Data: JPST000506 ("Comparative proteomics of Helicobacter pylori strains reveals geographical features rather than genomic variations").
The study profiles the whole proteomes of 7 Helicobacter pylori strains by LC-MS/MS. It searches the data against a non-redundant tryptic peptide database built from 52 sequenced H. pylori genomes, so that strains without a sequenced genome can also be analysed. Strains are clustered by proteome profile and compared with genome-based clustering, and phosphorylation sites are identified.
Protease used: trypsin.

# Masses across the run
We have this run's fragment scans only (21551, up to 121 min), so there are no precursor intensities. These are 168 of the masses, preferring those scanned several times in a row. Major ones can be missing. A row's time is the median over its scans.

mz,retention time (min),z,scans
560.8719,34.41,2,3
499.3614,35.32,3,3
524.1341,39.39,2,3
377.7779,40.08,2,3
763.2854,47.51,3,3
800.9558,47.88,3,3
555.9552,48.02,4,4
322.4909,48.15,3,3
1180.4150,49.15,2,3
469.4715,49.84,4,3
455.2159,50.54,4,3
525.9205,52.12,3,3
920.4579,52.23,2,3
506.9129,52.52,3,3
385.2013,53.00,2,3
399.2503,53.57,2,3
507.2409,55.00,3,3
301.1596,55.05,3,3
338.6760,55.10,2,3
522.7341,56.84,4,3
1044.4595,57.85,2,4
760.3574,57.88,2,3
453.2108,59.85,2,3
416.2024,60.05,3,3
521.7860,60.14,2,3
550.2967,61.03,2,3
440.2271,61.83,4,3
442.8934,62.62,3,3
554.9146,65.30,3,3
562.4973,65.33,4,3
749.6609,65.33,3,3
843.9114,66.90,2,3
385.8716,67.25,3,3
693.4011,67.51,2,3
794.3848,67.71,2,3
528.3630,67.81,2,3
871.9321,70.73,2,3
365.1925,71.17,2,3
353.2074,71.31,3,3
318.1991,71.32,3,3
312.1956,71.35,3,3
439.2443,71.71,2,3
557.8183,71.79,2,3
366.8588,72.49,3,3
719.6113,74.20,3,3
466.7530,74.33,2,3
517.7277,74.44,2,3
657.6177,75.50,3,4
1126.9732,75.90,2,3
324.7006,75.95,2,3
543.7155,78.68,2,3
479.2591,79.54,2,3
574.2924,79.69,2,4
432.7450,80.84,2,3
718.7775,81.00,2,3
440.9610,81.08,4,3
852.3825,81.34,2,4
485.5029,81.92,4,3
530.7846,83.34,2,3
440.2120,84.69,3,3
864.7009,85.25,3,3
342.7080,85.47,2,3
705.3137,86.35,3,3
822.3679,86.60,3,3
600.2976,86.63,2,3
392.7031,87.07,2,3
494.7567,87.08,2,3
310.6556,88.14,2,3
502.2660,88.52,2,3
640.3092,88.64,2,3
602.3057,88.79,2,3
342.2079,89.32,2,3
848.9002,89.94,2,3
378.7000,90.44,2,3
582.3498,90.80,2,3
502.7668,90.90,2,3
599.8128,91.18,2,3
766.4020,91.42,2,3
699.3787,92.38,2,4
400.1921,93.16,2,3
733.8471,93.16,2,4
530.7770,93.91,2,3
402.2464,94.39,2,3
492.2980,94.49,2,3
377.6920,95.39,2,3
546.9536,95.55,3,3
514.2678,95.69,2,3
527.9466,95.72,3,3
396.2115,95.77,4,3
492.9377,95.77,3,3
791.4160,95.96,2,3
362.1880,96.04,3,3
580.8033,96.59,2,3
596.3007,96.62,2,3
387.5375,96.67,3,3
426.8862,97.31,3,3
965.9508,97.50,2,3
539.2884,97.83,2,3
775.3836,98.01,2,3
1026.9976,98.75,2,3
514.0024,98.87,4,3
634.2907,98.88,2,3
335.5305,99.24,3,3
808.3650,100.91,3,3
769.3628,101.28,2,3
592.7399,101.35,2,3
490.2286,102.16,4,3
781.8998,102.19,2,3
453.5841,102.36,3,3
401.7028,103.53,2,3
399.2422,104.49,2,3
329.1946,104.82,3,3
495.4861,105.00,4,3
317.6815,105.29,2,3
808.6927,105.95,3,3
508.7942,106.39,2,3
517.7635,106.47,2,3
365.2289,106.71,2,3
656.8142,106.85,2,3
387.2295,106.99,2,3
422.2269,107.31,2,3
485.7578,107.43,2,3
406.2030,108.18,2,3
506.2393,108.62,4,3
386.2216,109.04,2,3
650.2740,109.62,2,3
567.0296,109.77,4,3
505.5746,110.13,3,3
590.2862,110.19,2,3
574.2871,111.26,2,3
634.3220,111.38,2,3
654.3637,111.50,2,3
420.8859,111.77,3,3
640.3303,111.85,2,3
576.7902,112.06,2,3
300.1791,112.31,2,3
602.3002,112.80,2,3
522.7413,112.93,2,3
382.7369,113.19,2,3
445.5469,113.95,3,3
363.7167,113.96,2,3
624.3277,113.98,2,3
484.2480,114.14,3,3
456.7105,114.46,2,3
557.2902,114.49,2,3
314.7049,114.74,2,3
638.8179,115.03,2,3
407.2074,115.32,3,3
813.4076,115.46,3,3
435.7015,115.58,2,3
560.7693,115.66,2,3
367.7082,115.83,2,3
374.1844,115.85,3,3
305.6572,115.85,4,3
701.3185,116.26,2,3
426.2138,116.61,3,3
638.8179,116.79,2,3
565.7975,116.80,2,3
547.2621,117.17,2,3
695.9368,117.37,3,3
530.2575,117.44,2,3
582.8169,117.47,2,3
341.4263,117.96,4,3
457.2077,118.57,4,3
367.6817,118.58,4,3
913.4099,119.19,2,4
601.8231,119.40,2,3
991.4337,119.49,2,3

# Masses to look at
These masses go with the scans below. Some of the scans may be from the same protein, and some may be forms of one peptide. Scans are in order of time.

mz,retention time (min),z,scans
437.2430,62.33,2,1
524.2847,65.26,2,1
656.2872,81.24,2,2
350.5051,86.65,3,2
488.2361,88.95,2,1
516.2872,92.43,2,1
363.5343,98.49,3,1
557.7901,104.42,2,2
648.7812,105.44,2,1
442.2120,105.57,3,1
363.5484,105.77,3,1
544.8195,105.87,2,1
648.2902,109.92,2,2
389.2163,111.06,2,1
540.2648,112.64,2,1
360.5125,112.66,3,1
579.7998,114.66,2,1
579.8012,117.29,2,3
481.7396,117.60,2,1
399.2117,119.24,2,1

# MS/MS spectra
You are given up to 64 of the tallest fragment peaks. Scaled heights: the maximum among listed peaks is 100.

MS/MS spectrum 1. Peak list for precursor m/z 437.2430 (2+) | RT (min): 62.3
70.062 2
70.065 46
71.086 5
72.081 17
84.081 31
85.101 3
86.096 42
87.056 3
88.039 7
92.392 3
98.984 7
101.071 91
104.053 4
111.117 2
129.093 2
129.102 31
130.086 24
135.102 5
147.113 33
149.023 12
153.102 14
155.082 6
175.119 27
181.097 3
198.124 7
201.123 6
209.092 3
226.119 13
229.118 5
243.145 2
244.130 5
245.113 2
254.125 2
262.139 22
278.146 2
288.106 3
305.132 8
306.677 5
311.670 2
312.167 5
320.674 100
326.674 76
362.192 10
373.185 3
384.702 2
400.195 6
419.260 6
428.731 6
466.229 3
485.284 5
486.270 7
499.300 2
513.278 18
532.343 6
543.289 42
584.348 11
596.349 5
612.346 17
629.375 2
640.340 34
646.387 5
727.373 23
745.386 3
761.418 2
Fragment ions:
  147.11 y1 +K
  262.14 y2 +D
  400.20 b3 +NRE
  513.28 b4 +I
  612.35 b5 +V
  306.68 b5++
  727.37 b6 +D
  129.10 y1-H2O
  130.09 y1-NH3
  244.13 y2-H2O
  245.11 y2-NH3
  254.13 b2-NH3
  87.06 a1
  485.28 a4
  584.35 a5
  428.73 precursor-NH3++
  72.08 Imm-V
  84.08 Imm-K-NH3
  86.10 Imm-L/I
  88.04 Imm-D
Top candidate: NREIVDK
Posterior probability: 40%
Also possible: nothing close
From: a variant or close relative of DNA 3'-5' helicase (A0A6F8EMZ7), if the peptide is right

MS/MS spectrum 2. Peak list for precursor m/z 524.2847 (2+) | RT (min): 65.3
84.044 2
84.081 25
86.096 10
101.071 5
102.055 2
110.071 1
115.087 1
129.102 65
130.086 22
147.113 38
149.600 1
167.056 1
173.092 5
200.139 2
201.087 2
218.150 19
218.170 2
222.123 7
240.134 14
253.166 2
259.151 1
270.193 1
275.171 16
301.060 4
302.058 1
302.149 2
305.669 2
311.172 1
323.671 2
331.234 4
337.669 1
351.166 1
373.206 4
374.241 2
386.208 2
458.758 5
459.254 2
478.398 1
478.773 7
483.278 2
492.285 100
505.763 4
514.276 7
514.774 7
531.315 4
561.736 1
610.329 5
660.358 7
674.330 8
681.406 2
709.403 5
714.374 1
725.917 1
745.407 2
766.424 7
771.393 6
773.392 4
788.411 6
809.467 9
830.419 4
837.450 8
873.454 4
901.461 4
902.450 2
Fragment ions:
  147.11 y1 +K
  218.15 y2 +A
  275.17 y3 +G
  374.24 y4 +V
  270.19 b2 +IR
  302.15 b5++ +EGM(+15.99)
  674.33 b6 +A
  337.67 b6++
  773.39 b7 +V
  830.42 b8 +G
  901.46 b9 +A
  129.10 y1-H2O
  130.09 y1-NH3
  200.14 y2-H2O
  714.37 y8-CH4SO
  253.17 b2-NH3
  610.33 b6-CH4SO
  709.40 b7-CH4SO
  766.42 b8-CH4SO
  745.41 a7
  492.29 precursor-CH4SO++
  84.04 Imm-E-H2O
  84.08 Imm-K-NH3
  86.10 Imm-L/I
  102.06 Imm-E
Top candidate: IREGM(+15.99)AVGAK
Posterior probability: 99%
Also possible: nothing close
From: Large ribosomal subunit protein uL5 (rplE, P56033)

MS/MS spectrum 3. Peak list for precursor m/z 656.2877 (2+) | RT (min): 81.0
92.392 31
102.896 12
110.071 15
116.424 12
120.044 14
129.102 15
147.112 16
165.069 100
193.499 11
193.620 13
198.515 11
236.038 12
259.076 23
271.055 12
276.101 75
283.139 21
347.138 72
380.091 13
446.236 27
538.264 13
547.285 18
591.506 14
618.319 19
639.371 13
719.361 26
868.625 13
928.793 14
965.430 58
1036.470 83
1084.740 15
Fragment ions:
  147.11 y1 +K
  446.24 y4 +NNA
  547.29 y5 +T
  618.32 y6 +A
  719.36 y7 +T
  965.43 y9 +MD
  1036.47 y10 +A
  276.10 b2 +M(+15.99)Q
  347.14 b3 +A
  129.10 y1-H2O
  259.08 b2-NH3
  283.14 b3-CH4SO
Top candidate: M(+15.99)QAMDTATNNAK
Posterior probability: 99%
Also possible: nothing close
From: ATP synthase gamma chain (atpG, Q9ZK80)

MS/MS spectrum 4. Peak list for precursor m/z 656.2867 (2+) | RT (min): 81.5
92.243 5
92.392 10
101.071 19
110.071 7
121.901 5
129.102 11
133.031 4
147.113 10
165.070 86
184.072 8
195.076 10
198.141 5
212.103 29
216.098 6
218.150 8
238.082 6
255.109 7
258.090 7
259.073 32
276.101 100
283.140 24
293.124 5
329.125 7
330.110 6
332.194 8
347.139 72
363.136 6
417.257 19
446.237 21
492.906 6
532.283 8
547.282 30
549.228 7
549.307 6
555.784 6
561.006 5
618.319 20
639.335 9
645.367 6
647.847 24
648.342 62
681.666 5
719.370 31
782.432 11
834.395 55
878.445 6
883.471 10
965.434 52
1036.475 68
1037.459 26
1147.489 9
The same precursor as scan 3. Recurring here: scan 3's b3, y1, y4, y5, y6, y7, y9 and y10.
Fragment ions:
  147.11 y1 +K
  218.15 y2 +A
  332.19 y3 +N
  446.24 y4 +N
  547.28 y5 +T
  618.32 y6 +A
  719.37 y7 +T
  834.40 y8 +D
  965.43 y9 +M
  1036.48 y10 +A
  276.10 b2 +M(+15.99)Q
  347.14 b3 +A
  129.10 y1-H2O
  212.10 b2-CH4SO
  258.09 b2-H2O
  259.07 b2-NH3
  283.14 b3-CH4SO
  329.13 b3-H2O
  330.11 b3-NH3
  216.10 internal TN
  101.07 Imm-Q
Top candidate: M(+15.99)QAMDTATNNAK
Posterior probability: 99%
Also possible: nothing close
From: ATP synthase gamma chain (atpG, Q9ZK80)

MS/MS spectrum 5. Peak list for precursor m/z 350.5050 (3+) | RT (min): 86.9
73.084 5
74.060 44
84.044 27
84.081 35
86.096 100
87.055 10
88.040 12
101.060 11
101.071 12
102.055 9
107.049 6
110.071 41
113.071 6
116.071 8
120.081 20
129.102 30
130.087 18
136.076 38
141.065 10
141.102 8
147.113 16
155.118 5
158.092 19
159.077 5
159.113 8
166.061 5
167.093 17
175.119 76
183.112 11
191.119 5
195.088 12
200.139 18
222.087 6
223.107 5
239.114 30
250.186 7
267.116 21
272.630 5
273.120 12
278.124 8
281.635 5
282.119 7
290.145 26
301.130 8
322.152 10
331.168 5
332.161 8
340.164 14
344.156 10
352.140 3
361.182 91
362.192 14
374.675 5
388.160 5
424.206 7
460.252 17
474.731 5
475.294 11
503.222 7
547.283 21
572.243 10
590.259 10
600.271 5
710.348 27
Fragment ions:
  175.12 y1 +R
  290.15 y2 +D
  361.18 y3 +A
  460.25 y4 +V
  547.28 y5 +S
  710.35 y6 +Y
  424.21 y7++ +H
  474.73 y8++ +T
  340.16 b3 +TTH
  503.22 b4 +Y
  590.26 b5 +S
  158.09 y1-NH3
  273.12 y2-NH3
  344.16 y3-NH3
  322.15 b3-H2O
  572.24 b5-H2O
  74.06 a1
  239.11 internal TH
  301.13 internal HY
  388.16 internal HYS
  88.04 Imm-D
  110.07 Imm-H
  136.08 Imm-Y
Top candidate: TTHYSVADR
Posterior probability: 99%
Also possible: nothing close
From: Glutathione hydrolase proenzyme (BCM300_01449, A0A238GXH4)

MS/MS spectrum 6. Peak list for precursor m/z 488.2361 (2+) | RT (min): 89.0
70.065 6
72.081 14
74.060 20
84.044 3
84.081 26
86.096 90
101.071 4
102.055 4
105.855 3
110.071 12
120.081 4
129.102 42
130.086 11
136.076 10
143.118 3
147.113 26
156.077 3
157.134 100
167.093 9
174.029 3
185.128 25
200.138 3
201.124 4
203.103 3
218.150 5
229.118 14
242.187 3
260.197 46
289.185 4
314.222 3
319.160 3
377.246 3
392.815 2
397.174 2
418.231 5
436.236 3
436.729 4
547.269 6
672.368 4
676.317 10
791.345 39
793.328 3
Fragment ions:
  147.11 y1 +K
  218.15 y2 +A
  289.19 y3 +A
  418.23 y4 +E
  547.27 y5 +E
  676.32 y6 +E
  791.35 y7 +D
  185.13 b2 +AL
  129.10 y1-H2O
  130.09 y1-NH3
  200.14 y2-H2O
  201.12 y2-NH3
  157.13 a2
  229.12 internal LD
  84.04 Imm-E-H2O
  84.08 Imm-K-NH3
  86.10 Imm-L/I
  102.06 Imm-E
Top candidate: ALDEEEAAK
Posterior probability: 99%
Also possible: nothing close
From: a variant or close relative of DNA 3'-5' helicase (A0A6F8EMZ7)

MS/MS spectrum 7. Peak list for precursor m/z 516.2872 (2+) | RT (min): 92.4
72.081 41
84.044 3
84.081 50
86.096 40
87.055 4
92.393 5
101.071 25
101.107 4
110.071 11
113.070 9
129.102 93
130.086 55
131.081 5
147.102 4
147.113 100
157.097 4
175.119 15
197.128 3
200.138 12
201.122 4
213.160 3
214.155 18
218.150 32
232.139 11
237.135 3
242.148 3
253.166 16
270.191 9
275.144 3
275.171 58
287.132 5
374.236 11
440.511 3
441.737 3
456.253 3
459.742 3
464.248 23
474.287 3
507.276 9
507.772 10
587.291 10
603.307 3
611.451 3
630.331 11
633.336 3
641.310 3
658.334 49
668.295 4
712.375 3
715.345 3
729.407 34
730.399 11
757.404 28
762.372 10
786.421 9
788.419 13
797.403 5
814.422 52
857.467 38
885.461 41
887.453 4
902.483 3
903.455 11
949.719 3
Relative to scan 2, this peptide measures about 16.00 Da lighter. Recurring here: that scan's b2, y1, y2, y3 and y4. Moved by the same mass: that scan's b6 to 658.33, b7 to 757.40, b8 to 814.42, b9 to 885.46.
Fragment ions:
  147.11 y1 +K
  218.15 y2 +A
  275.17 y3 +G
  374.24 y4 +V
  633.34 y7 +GMA
  762.37 y8 +E
  459.74 y9++ +R
  270.19 b2 +IR
  456.25 b4 +EG
  587.29 b5 +M
  658.33 b6 +A
  757.40 b7 +V
  814.42 b8 +G
  885.46 b9 +A
  129.10 y1-H2O
  130.09 y1-NH3
  200.14 y2-H2O
  201.12 y2-NH3
  253.17 b2-NH3
  641.31 b6-NH3
  797.40 b8-NH3
  729.41 a7
  786.42 a8
  857.47 a9
  507.28 precursor-H2O++
  507.77 precursor-NH3++
  157.10 internal VG
  72.08 Imm-V
  84.04 Imm-E-H2O
  84.08 Imm-K-NH3
  86.10 Imm-L/I
  101.11 Imm-K
Top candidate: IREGMAVGAK
Posterior probability: 99%
Also possible: nothing close
From: Large ribosomal subunit protein uL5 (rplE, P56033)

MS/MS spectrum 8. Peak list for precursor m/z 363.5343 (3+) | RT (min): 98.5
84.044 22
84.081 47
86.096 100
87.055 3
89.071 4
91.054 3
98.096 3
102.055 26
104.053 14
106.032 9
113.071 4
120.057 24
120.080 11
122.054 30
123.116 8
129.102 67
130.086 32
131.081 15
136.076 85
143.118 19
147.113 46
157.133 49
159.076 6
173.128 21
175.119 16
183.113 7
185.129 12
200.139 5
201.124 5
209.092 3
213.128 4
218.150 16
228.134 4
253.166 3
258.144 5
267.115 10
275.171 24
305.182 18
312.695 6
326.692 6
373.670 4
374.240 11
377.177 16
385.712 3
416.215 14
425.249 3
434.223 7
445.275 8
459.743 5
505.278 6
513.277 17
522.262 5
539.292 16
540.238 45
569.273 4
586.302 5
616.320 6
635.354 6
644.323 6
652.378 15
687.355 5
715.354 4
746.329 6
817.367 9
Against scan 7, the neutral mass is about 57.02 Da heavier. Recurring here: scan 7's y1, y2, y3, y4 and y9++. Shifted by that mass: scan 7's b4 to 513.28, b5 to 644.32, b6 to 715.35.
Fragment ions:
  147.11 y1 +K
  218.15 y2 +A
  275.17 y3 +G
  374.24 y4 +V
  445.28 y5 +A
  459.74 y9++
  513.28 b4
  644.32 b5 +M
  715.35 b6 +A
  129.10 y1-H2O
  130.09 y1-NH3
  200.14 y2-H2O
  201.12 y2-NH3
  258.14 y3-NH3
  143.12 a1
  616.32 a5
  687.36 a6
  228.13 internal AVG
  84.04 Imm-E-H2O
  84.08 Imm-K-NH3
  86.10 Imm-L/I
  102.06 Imm-E
  104.05 Imm-M
Top candidate: (+57.02)-IREGMAVGAK
Posterior probability: 70%
Also possible: IRE(+57.02)GMAVGAK, 15%
The peaks do not settle the modification site.
From: Large ribosomal subunit protein uL5 (rplE, P56033)

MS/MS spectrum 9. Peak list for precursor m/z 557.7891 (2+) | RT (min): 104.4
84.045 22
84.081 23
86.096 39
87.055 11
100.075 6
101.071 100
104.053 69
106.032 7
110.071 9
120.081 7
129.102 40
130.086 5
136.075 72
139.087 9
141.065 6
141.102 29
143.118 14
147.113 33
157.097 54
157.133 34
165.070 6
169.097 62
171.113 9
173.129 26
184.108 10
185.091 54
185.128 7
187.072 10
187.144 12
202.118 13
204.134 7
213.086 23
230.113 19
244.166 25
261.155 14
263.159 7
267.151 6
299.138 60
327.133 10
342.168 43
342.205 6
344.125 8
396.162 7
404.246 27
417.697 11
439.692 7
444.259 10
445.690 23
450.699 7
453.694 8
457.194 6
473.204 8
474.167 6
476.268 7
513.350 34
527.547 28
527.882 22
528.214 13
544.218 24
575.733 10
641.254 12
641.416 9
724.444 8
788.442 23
Fragment ions:
  147.11 y1 +K
  513.35 y4 +PLR
  641.42 y5 +Q
  788.44 y6 +M(+15.99)
  327.13 b2 +YY
  474.17 b3 +M(+15.99)
  129.10 y1-H2O
  130.09 y1-NH3
  724.44 y6-CH4SO
  299.14 a2
  84.05 Imm-Q-NH3
  84.08 Imm-K-NH3
  86.10 Imm-L/I
  101.07 Imm-Q
  104.05 Imm-M
  136.08 Imm-Y
Top candidate: YYM(+15.99)QPLRK
Posterior probability: 95%
Also possible: nothing close
From: Probable L-asparaginase (F7218_05365, A0A7K1P0Q2)

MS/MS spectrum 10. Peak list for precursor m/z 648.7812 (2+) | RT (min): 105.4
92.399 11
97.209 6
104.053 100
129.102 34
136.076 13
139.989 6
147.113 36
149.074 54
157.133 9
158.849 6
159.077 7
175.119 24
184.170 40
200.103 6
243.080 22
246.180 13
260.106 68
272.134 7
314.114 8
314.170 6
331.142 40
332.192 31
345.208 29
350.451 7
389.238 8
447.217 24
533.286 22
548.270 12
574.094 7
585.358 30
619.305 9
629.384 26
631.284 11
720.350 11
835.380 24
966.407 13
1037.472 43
Fragment ions:
  147.11 y1 +K
  332.19 y3 +NA
  447.22 y4 +N(+0.98)
  548.27 y5 +T
  619.31 y6 +A
  720.35 y7 +T
  835.38 y8 +D
  966.41 y9 +M
  260.11 b2 +MQ
  331.14 b3 +A
  129.10 y1-H2O
  243.08 b2-NH3
  314.11 b3-NH3
  200.10 internal QA
  104.05 Imm-M
Top candidate: MQAMDTATN(+0.98)NAK
Posterior probability: 95%
Also possible: nothing close
From: ATP synthase gamma chain (atpG, Q9ZK80)

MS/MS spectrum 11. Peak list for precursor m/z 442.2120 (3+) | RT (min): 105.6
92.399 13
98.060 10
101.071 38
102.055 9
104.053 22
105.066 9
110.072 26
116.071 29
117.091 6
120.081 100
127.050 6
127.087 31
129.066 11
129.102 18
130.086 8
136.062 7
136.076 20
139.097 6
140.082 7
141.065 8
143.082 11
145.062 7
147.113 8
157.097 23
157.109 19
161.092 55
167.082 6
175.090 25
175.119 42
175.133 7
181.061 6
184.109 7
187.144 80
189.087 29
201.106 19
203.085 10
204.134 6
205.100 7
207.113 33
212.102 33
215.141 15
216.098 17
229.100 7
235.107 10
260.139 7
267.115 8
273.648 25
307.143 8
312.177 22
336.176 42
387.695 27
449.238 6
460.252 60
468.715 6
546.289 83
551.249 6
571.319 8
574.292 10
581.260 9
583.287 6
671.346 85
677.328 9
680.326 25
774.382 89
Fragment ions:
  175.12 y1 +R
  312.18 y2 +H
  449.24 y3 +H
  546.29 y4 +P
  273.65 y4++
  677.33 y5 +M
  774.38 y6 +P
  387.70 y6++
  189.09 b2 +TS
  551.25 b5 +FSQ
  157.11 y1-H2O
  161.09 a2
  101.07 Imm-Q
  104.05 Imm-M
  110.07 Imm-H
  120.08 Imm-F
Top candidate: TSFSQPMPHHR
Posterior probability: 99%
Also possible: nothing close
From: a variant or close relative of Uncharacterized aminotransferase jhp_0673 (jhp_0673, Q9ZLA7)

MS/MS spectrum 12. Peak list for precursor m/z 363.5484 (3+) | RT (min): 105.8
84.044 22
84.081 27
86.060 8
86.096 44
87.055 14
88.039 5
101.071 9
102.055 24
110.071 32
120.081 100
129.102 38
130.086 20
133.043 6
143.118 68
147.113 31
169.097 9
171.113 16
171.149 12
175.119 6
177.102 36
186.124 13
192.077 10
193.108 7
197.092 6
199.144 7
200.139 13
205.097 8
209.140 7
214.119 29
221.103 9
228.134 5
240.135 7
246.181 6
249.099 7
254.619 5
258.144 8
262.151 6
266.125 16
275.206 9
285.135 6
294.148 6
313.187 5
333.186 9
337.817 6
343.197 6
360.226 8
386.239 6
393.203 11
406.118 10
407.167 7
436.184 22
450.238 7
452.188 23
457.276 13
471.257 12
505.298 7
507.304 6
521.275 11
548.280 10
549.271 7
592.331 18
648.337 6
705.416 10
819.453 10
Fragment ions:
  147.11 y1 +K
  275.21 y2 +K
  505.30 y4 +TE
  592.33 y5 +S
  705.42 y6 +I
  819.45 y7 +N
  171.11 b2 +AV
  129.10 y1-H2O
  130.09 y1-NH3
  386.24 y3-H2O
  143.12 a2
  313.19 internal VVN
  84.04 Imm-E-H2O
  84.08 Imm-K-NH3
  86.10 Imm-L/I
  87.06 Imm-N
  102.06 Imm-E
Top candidate: AVVNISTEKK
Posterior probability: 99%
Also possible: nothing close
From: Do family serine endopeptidase (RGC53_04820, A0AAP9ADB9)

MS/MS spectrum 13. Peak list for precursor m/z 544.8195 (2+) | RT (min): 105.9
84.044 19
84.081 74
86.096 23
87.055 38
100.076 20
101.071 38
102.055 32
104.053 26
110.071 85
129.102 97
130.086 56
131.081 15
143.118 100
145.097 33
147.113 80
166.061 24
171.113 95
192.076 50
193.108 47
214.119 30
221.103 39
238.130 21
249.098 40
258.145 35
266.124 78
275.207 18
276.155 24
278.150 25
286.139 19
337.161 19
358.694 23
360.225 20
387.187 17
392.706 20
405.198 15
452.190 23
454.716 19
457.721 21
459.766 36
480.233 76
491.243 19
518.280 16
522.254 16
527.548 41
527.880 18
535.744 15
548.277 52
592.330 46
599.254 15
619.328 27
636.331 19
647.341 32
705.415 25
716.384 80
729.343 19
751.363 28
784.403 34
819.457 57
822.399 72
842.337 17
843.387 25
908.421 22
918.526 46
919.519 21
Same neutral mass as scan 12, in a different charge state and at about the same time. The peaks in common include that scan's b2, y1, y2, y5, y6 and y7.
Fragment ions:
  147.11 y1 +K
  275.21 y2 +K
  592.33 y5 +STE
  705.42 y6 +I
  819.46 y7 +N
  918.53 y8 +V
  459.77 y8++
  171.11 b2 +AV
  129.10 y1-H2O
  130.09 y1-NH3
  143.12 a2
  84.04 Imm-E-H2O
  84.08 Imm-K-NH3
  86.10 Imm-L/I
  87.06 Imm-N
  102.06 Imm-E
Top candidate: AVVNISTEKK
Posterior probability: 99%
Also possible: nothing close
From: Do family serine endopeptidase (RGC53_04820, A0AAP9ADB9)

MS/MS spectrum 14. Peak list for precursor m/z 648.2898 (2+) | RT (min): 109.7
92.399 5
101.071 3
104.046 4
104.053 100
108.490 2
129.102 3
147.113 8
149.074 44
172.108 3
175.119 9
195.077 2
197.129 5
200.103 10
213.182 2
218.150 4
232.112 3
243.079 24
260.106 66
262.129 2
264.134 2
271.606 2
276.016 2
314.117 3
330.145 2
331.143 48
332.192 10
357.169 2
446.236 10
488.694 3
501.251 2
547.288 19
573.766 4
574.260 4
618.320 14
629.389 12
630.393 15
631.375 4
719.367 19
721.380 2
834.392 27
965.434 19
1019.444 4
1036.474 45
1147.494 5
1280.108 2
Against scan 10, this peptide measures about 0.98 Da lighter. Recurring here: scan 10's b2, b3, y1 and y3. Shifted by that mass: scan 10's y4 to 446.24, y5 to 547.29, y6 to 618.32, y7 to 719.37, y8 to 834.39.
Fragment ions:
  147.11 y1 +K
  218.15 y2 +A
  332.19 y3 +N
  446.24 y4 +N
  547.29 y5 +T
  618.32 y6 +A
  719.37 y7 +T
  834.39 y8 +D
  965.43 y9 +M
  1036.47 y10 +A
  260.11 b2 +MQ
  331.14 b3 +A
  129.10 y1-H2O
  1019.44 y10-NH3
  1147.49 y11-NH3
  573.77 y11-H2O++
  574.26 y11-NH3++
  243.08 b2-NH3
  314.12 b3-NH3
  232.11 a2
  172.11 internal QA-CO
  200.10 internal QA
  101.07 Imm-Q
  104.05 Imm-M
Top candidate: MQAMDTATNNAK
Posterior probability: 99%
Also possible: nothing close
From: ATP synthase gamma chain (atpG, Q9ZK80)

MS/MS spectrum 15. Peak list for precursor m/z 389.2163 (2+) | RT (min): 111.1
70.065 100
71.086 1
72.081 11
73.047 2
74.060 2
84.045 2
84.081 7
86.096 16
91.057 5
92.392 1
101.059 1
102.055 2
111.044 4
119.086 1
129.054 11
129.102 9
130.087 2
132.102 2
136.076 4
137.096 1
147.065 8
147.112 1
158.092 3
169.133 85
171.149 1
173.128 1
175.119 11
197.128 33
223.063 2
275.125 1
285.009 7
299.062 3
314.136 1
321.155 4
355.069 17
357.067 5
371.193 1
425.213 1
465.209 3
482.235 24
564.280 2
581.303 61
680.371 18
Fragment ions:
  175.12 y1 +R
  425.21 y3 +SY
  482.24 y4 +G
  581.30 y5 +V
  680.37 y6 +V
  197.13 b2 +PV
  158.09 y1-NH3
  321.16 y2-NH3
  465.21 y4-NH3
  564.28 y5-NH3
  169.13 a2
  70.07 Imm-P
  72.08 Imm-V
  136.08 Imm-Y
Top candidate: PVVGSYR
Posterior probability: 99%
Also possible: nothing close
From: Glutathione hydrolase proenzyme (BCM300_01449, A0A238GXH4)

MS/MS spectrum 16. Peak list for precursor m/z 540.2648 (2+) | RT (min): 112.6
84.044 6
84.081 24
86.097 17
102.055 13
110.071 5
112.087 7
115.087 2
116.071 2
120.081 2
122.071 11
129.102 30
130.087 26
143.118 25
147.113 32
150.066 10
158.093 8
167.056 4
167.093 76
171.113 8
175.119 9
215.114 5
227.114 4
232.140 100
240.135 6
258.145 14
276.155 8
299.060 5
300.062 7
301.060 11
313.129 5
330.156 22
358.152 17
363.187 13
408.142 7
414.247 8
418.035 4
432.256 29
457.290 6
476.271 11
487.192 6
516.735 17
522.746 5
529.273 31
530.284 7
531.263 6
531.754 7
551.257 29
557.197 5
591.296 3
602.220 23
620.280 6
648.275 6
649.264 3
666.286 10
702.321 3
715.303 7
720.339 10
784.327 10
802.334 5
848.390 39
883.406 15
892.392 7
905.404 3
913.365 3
Fragment ions:
  175.12 y1 +R
  232.14 y2 +G
  551.26 y5 +GFD
  666.29 y6 +N(+0.98)
  171.11 b2 +GI
  258.15 b3 +S
  414.25 b4 +R
  529.27 b5 +N(+0.98)
  848.39 b8 +GFD
  905.40 b9 +G
  158.09 y1-NH3
  215.11 y2-NH3
  648.28 y6-H2O
  649.26 y6-NH3
  892.39 y8-NH3
  240.14 b3-H2O
  143.12 a2
  531.26 precursor-H2O++
  531.75 precursor-NH3++
  86.10 Imm-L/I
  112.09 Imm-R-NH3
  120.08 Imm-F
Top candidate: GISRN(+0.98)GFDGR
Posterior probability: 99%
Also possible: nothing close
From: a variant or close relative of Large ribosomal subunit protein uL5 (rplE, P56033)

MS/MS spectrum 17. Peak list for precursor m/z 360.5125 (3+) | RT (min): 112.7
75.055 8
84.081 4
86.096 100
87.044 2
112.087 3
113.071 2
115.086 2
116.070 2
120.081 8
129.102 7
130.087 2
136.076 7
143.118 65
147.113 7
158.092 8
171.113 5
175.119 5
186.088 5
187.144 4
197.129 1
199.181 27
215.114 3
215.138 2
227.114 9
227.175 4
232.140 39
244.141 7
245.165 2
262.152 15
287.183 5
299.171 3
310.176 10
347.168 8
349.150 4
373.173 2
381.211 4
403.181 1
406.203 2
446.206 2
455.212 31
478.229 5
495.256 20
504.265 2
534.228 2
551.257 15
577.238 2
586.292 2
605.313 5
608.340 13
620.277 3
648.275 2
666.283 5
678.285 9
The same neutral mass as scan 16, in a different charge state and at about the same time. Shared peaks include scan 16's b2, y1, y2, y5 and y6.
Fragment ions:
  175.12 y1 +R
  232.14 y2 +G
  347.17 y3 +D
  551.26 y5 +GF
  666.28 y6 +N(+0.98)
  455.21 y8++ +SR
  171.11 b2 +GI
  586.29 b6
  158.09 y1-NH3
  215.11 y2-NH3
  534.23 y5-NH3
  648.28 y6-H2O
  403.18 y7-NH3++
  446.21 y8-H2O++
  143.12 a2
  244.14 internal SR
  86.10 Imm-L/I
  112.09 Imm-R-NH3
  120.08 Imm-F
Top candidate: GISRN(+0.98)GFDGR
Posterior probability: 99%
Also possible: nothing close
From: a variant or close relative of Large ribosomal subunit protein uL5 (rplE, P56033)

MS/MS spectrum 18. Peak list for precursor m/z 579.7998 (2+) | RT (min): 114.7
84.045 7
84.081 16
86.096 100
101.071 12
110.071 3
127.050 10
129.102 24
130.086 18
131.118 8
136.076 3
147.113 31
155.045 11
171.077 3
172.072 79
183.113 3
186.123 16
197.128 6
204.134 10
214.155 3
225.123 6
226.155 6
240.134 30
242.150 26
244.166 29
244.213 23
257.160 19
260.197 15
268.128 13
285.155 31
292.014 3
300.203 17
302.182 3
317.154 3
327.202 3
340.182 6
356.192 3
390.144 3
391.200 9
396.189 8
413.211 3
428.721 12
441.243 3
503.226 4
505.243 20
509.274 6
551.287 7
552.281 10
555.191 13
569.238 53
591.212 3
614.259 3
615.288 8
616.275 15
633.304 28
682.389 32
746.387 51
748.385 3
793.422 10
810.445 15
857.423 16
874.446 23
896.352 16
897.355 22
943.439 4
Fragment ions:
  147.11 y1 +K
  244.17 y2 +P
  391.20 y3 +M(+15.99)
  505.24 y4 +N
  633.30 y5 +Q
  317.15 y5++
  746.39 y6 +I
  874.45 y7 +Q
  551.29 y9++ +NI
  172.07 b2 +GN
  285.16 b3 +I
  413.21 b4 +Q
  129.10 y1-H2O
  130.09 y1-NH3
  226.16 y2-H2O
  327.20 y3-CH4SO
  441.24 y4-CH4SO
  616.28 y5-NH3
  682.39 y6-CH4SO
  810.45 y7-CH4SO
  857.42 y7-NH3
  155.05 b2-NH3
  268.13 b3-NH3
  396.19 b4-NH3
  509.27 b5-NH3
  257.16 a3
  214.16 internal IQ-CO
  242.15 internal IQ
  356.19 internal NIQ
  390.14 internal QNM(+15.99)
  503.23 internal IQNM(+15.99)
  84.05 Imm-Q-NH3
  84.08 Imm-K-NH3
  86.10 Imm-L/I
  101.07 Imm-Q
Top candidate: GNIQIQNM(+15.99)PK
Posterior probability: 99%
Also possible: nothing close
From: Do family serine endopeptidase (RGC53_04820, A0AAP9ADB9)

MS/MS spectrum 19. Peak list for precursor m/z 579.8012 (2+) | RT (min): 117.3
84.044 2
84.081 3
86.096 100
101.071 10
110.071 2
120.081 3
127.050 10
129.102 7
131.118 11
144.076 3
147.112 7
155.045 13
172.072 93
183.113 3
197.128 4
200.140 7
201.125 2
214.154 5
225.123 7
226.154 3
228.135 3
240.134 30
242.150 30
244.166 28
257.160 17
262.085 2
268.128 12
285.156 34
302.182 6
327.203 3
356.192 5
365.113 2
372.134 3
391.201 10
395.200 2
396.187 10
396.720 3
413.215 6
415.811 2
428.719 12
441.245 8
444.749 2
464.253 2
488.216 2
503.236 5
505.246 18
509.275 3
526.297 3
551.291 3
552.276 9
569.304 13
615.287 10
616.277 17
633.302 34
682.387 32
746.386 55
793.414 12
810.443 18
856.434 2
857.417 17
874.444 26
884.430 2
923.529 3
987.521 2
Same precursor as scan 18, but 3 min later. The peaks in common include scan 18's y1, y2, y3, y4, y5, y6, y7 and y9++.
Fragment ions:
  147.11 y1 +K
  244.17 y2 +P
  391.20 y3 +M(+15.99)
  505.25 y4 +N
  633.30 y5 +Q
  746.39 y6 +I
  874.44 y7 +Q
  987.52 y8 +I
  551.29 y9++ +N
  172.07 b2 +GN
  285.16 b3 +I
  413.22 b4 +Q
  526.30 b5 +I
  129.10 y1-H2O
  226.15 y2-H2O
  327.20 y3-CH4SO
  441.25 y4-CH4SO
  488.22 y4-NH3
  569.30 y5-CH4SO
  616.28 y5-NH3
  682.39 y6-CH4SO
  810.44 y7-CH4SO
  857.42 y7-NH3
  923.53 y8-CH4SO
  155.05 b2-NH3
  268.13 b3-NH3
  395.20 b4-H2O
  396.19 b4-NH3
  509.28 b5-NH3
  144.08 a2
  257.16 a3
  200.14 internal NI-CO
  214.15 internal IQ-CO
  228.14 internal NI
  242.15 internal IQ
  262.09 internal NM(+15.99)
  356.19 internal NIQ
  84.04 Imm-Q-NH3
  84.08 Imm-K-NH3
  86.10 Imm-L/I
  101.07 Imm-Q
Top candidate: GNIQIQNM(+15.99)PK
Posterior probability: 99%
Also possible: nothing close
From: Do family serine endopeptidase (RGC53_04820, A0AAP9ADB9)

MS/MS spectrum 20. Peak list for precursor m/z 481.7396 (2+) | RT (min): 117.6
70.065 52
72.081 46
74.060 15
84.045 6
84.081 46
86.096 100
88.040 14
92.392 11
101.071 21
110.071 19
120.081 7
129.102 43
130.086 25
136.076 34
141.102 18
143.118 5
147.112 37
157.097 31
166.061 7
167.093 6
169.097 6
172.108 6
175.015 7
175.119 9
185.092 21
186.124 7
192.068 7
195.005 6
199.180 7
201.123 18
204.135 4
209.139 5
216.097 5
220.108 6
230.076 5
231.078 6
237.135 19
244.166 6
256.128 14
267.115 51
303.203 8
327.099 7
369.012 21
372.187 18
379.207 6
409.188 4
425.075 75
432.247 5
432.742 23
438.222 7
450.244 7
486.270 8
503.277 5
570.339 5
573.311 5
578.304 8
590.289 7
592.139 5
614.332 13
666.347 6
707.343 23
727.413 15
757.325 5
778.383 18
Fragment ions:
  175.12 y1 +R
  379.21 y3 +GF
  450.24 y4 +A
  578.30 y5 +Q
  707.34 y6 +E
  778.38 y7 +A
  438.22 y8++ +P
  185.09 b2 +SP
  256.13 b3 +A
  157.10 a2
  70.07 Imm-P
  84.05 Imm-E-H2O
  101.07 Imm-Q
  120.08 Imm-F
Top candidate: SPAEQAGFR
Posterior probability: 95%
Also possible: nothing close
From: Do family serine endopeptidase (RGC53_04820, A0AAP9ADB9)

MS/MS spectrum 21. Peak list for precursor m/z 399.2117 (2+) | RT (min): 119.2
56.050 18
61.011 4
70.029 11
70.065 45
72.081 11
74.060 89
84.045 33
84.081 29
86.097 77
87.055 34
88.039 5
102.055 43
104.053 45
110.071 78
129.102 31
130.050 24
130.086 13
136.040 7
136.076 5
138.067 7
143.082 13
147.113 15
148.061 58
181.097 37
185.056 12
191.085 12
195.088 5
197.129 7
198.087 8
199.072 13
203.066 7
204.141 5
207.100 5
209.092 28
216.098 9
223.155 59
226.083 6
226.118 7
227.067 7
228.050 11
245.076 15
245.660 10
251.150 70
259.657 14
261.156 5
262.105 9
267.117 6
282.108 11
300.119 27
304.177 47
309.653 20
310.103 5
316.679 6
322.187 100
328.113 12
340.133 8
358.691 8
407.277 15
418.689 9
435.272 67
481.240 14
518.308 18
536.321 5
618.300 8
Fragment ions:
  148.06 y1 +E
  262.11 y2 +N
  251.15 b2 +HI
  322.19 b3 +A
  435.27 b4 +L
  536.32 b5 +T
  130.05 y1-H2O
  245.08 y2-NH3
  304.18 b3-H2O
  518.31 b5-H2O
  259.66 b5-H2O++
  316.68 b6-H2O++
  223.16 a2
  407.28 a4
  198.09 internal TN-H2O
  216.10 internal TN
  74.06 Imm-T
  84.05 Imm-E-H2O
  86.10 Imm-L/I
  87.06 Imm-N
  102.06 Imm-E
  110.07 Imm-H
Top candidate: HIALTNE
Posterior probability: 95%
Also possible: nothing close
From: Uncharacterized protein (F7218_03180, A0A7K1NZN5)

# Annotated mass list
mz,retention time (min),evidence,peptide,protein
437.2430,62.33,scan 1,NREIVDK (only a guess),"a variant or close relative of DNA 3'-5' helicase (A0A6F8EMZ7), if the peptide is right"
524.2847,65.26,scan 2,IREGM(+15.99)AVGAK,rplE
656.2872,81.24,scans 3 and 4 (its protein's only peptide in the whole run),M(+15.99)QAMDTATNNAK,atpG (rests on one peptide)
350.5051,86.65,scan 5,TTHYSVADR,Glutathione hydrolase proenzyme (A0A238GXH4)
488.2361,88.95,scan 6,ALDEEEAAK,a variant or close relative of DNA 3'-5' helicase (A0A6F8EMZ7)
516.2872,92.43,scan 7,IREGMAVGAK,rplE
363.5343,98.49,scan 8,(+57.02)-IREGMAVGAK (site uncertain),rplE
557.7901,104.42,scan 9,YYM(+15.99)QPLRK,Probable L-asparaginase (A0A7K1P0Q2)
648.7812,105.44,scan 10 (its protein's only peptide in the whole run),MQAMDTATN(+0.98)NAK,atpG (rests on one peptide)
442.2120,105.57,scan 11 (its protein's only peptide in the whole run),TSFSQPMPHHR,a variant or close relative of jhp_0673 (rests on one peptide)
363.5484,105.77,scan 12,AVVNISTEKK,Do family serine endopeptidase (A0AAP9ADB9)
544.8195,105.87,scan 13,AVVNISTEKK,Do family serine endopeptidase (A0AAP9ADB9)
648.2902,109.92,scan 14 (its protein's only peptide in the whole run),MQAMDTATNNAK,atpG (rests on one peptide)
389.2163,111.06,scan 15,PVVGSYR,Glutathione hydrolase proenzyme (A0A238GXH4)
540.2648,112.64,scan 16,GISRN(+0.98)GFDGR,a variant or close relative of rplE
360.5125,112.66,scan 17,GISRN(+0.98)GFDGR,a variant or close relative of rplE
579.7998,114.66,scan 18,GNIQIQNM(+15.99)PK,Do family serine endopeptidase (A0AAP9ADB9)
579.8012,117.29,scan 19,GNIQIQNM(+15.99)PK,Do family serine endopeptidase (A0AAP9ADB9)
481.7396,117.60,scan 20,SPAEQAGFR,Do family serine endopeptidase (A0AAP9ADB9)
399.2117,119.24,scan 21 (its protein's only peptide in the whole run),HIALTNE,Uncharacterized protein (A0A7K1NZN5) (rests on one peptide)

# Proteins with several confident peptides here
- Scans 2, 7, 8, 16 and 17: 2 peptides of Large ribosomal subunit protein uL5 (rplE, P56033) or of its close relatives.
- Scans 5 and 15: 2 peptides of Glutathione hydrolase proenzyme (BCM300_01449, A0A238GXH4). These scans cover residues 266-272 and 380-388 of its 567 residues.
- Scans 12, 13, 18, 19 and 20: 3 peptides of Do family serine endopeptidase (RGC53_04820, A0AAP9ADB9). These scans cover residues 19-28, 55-64 and 420-428 of its 476 residues.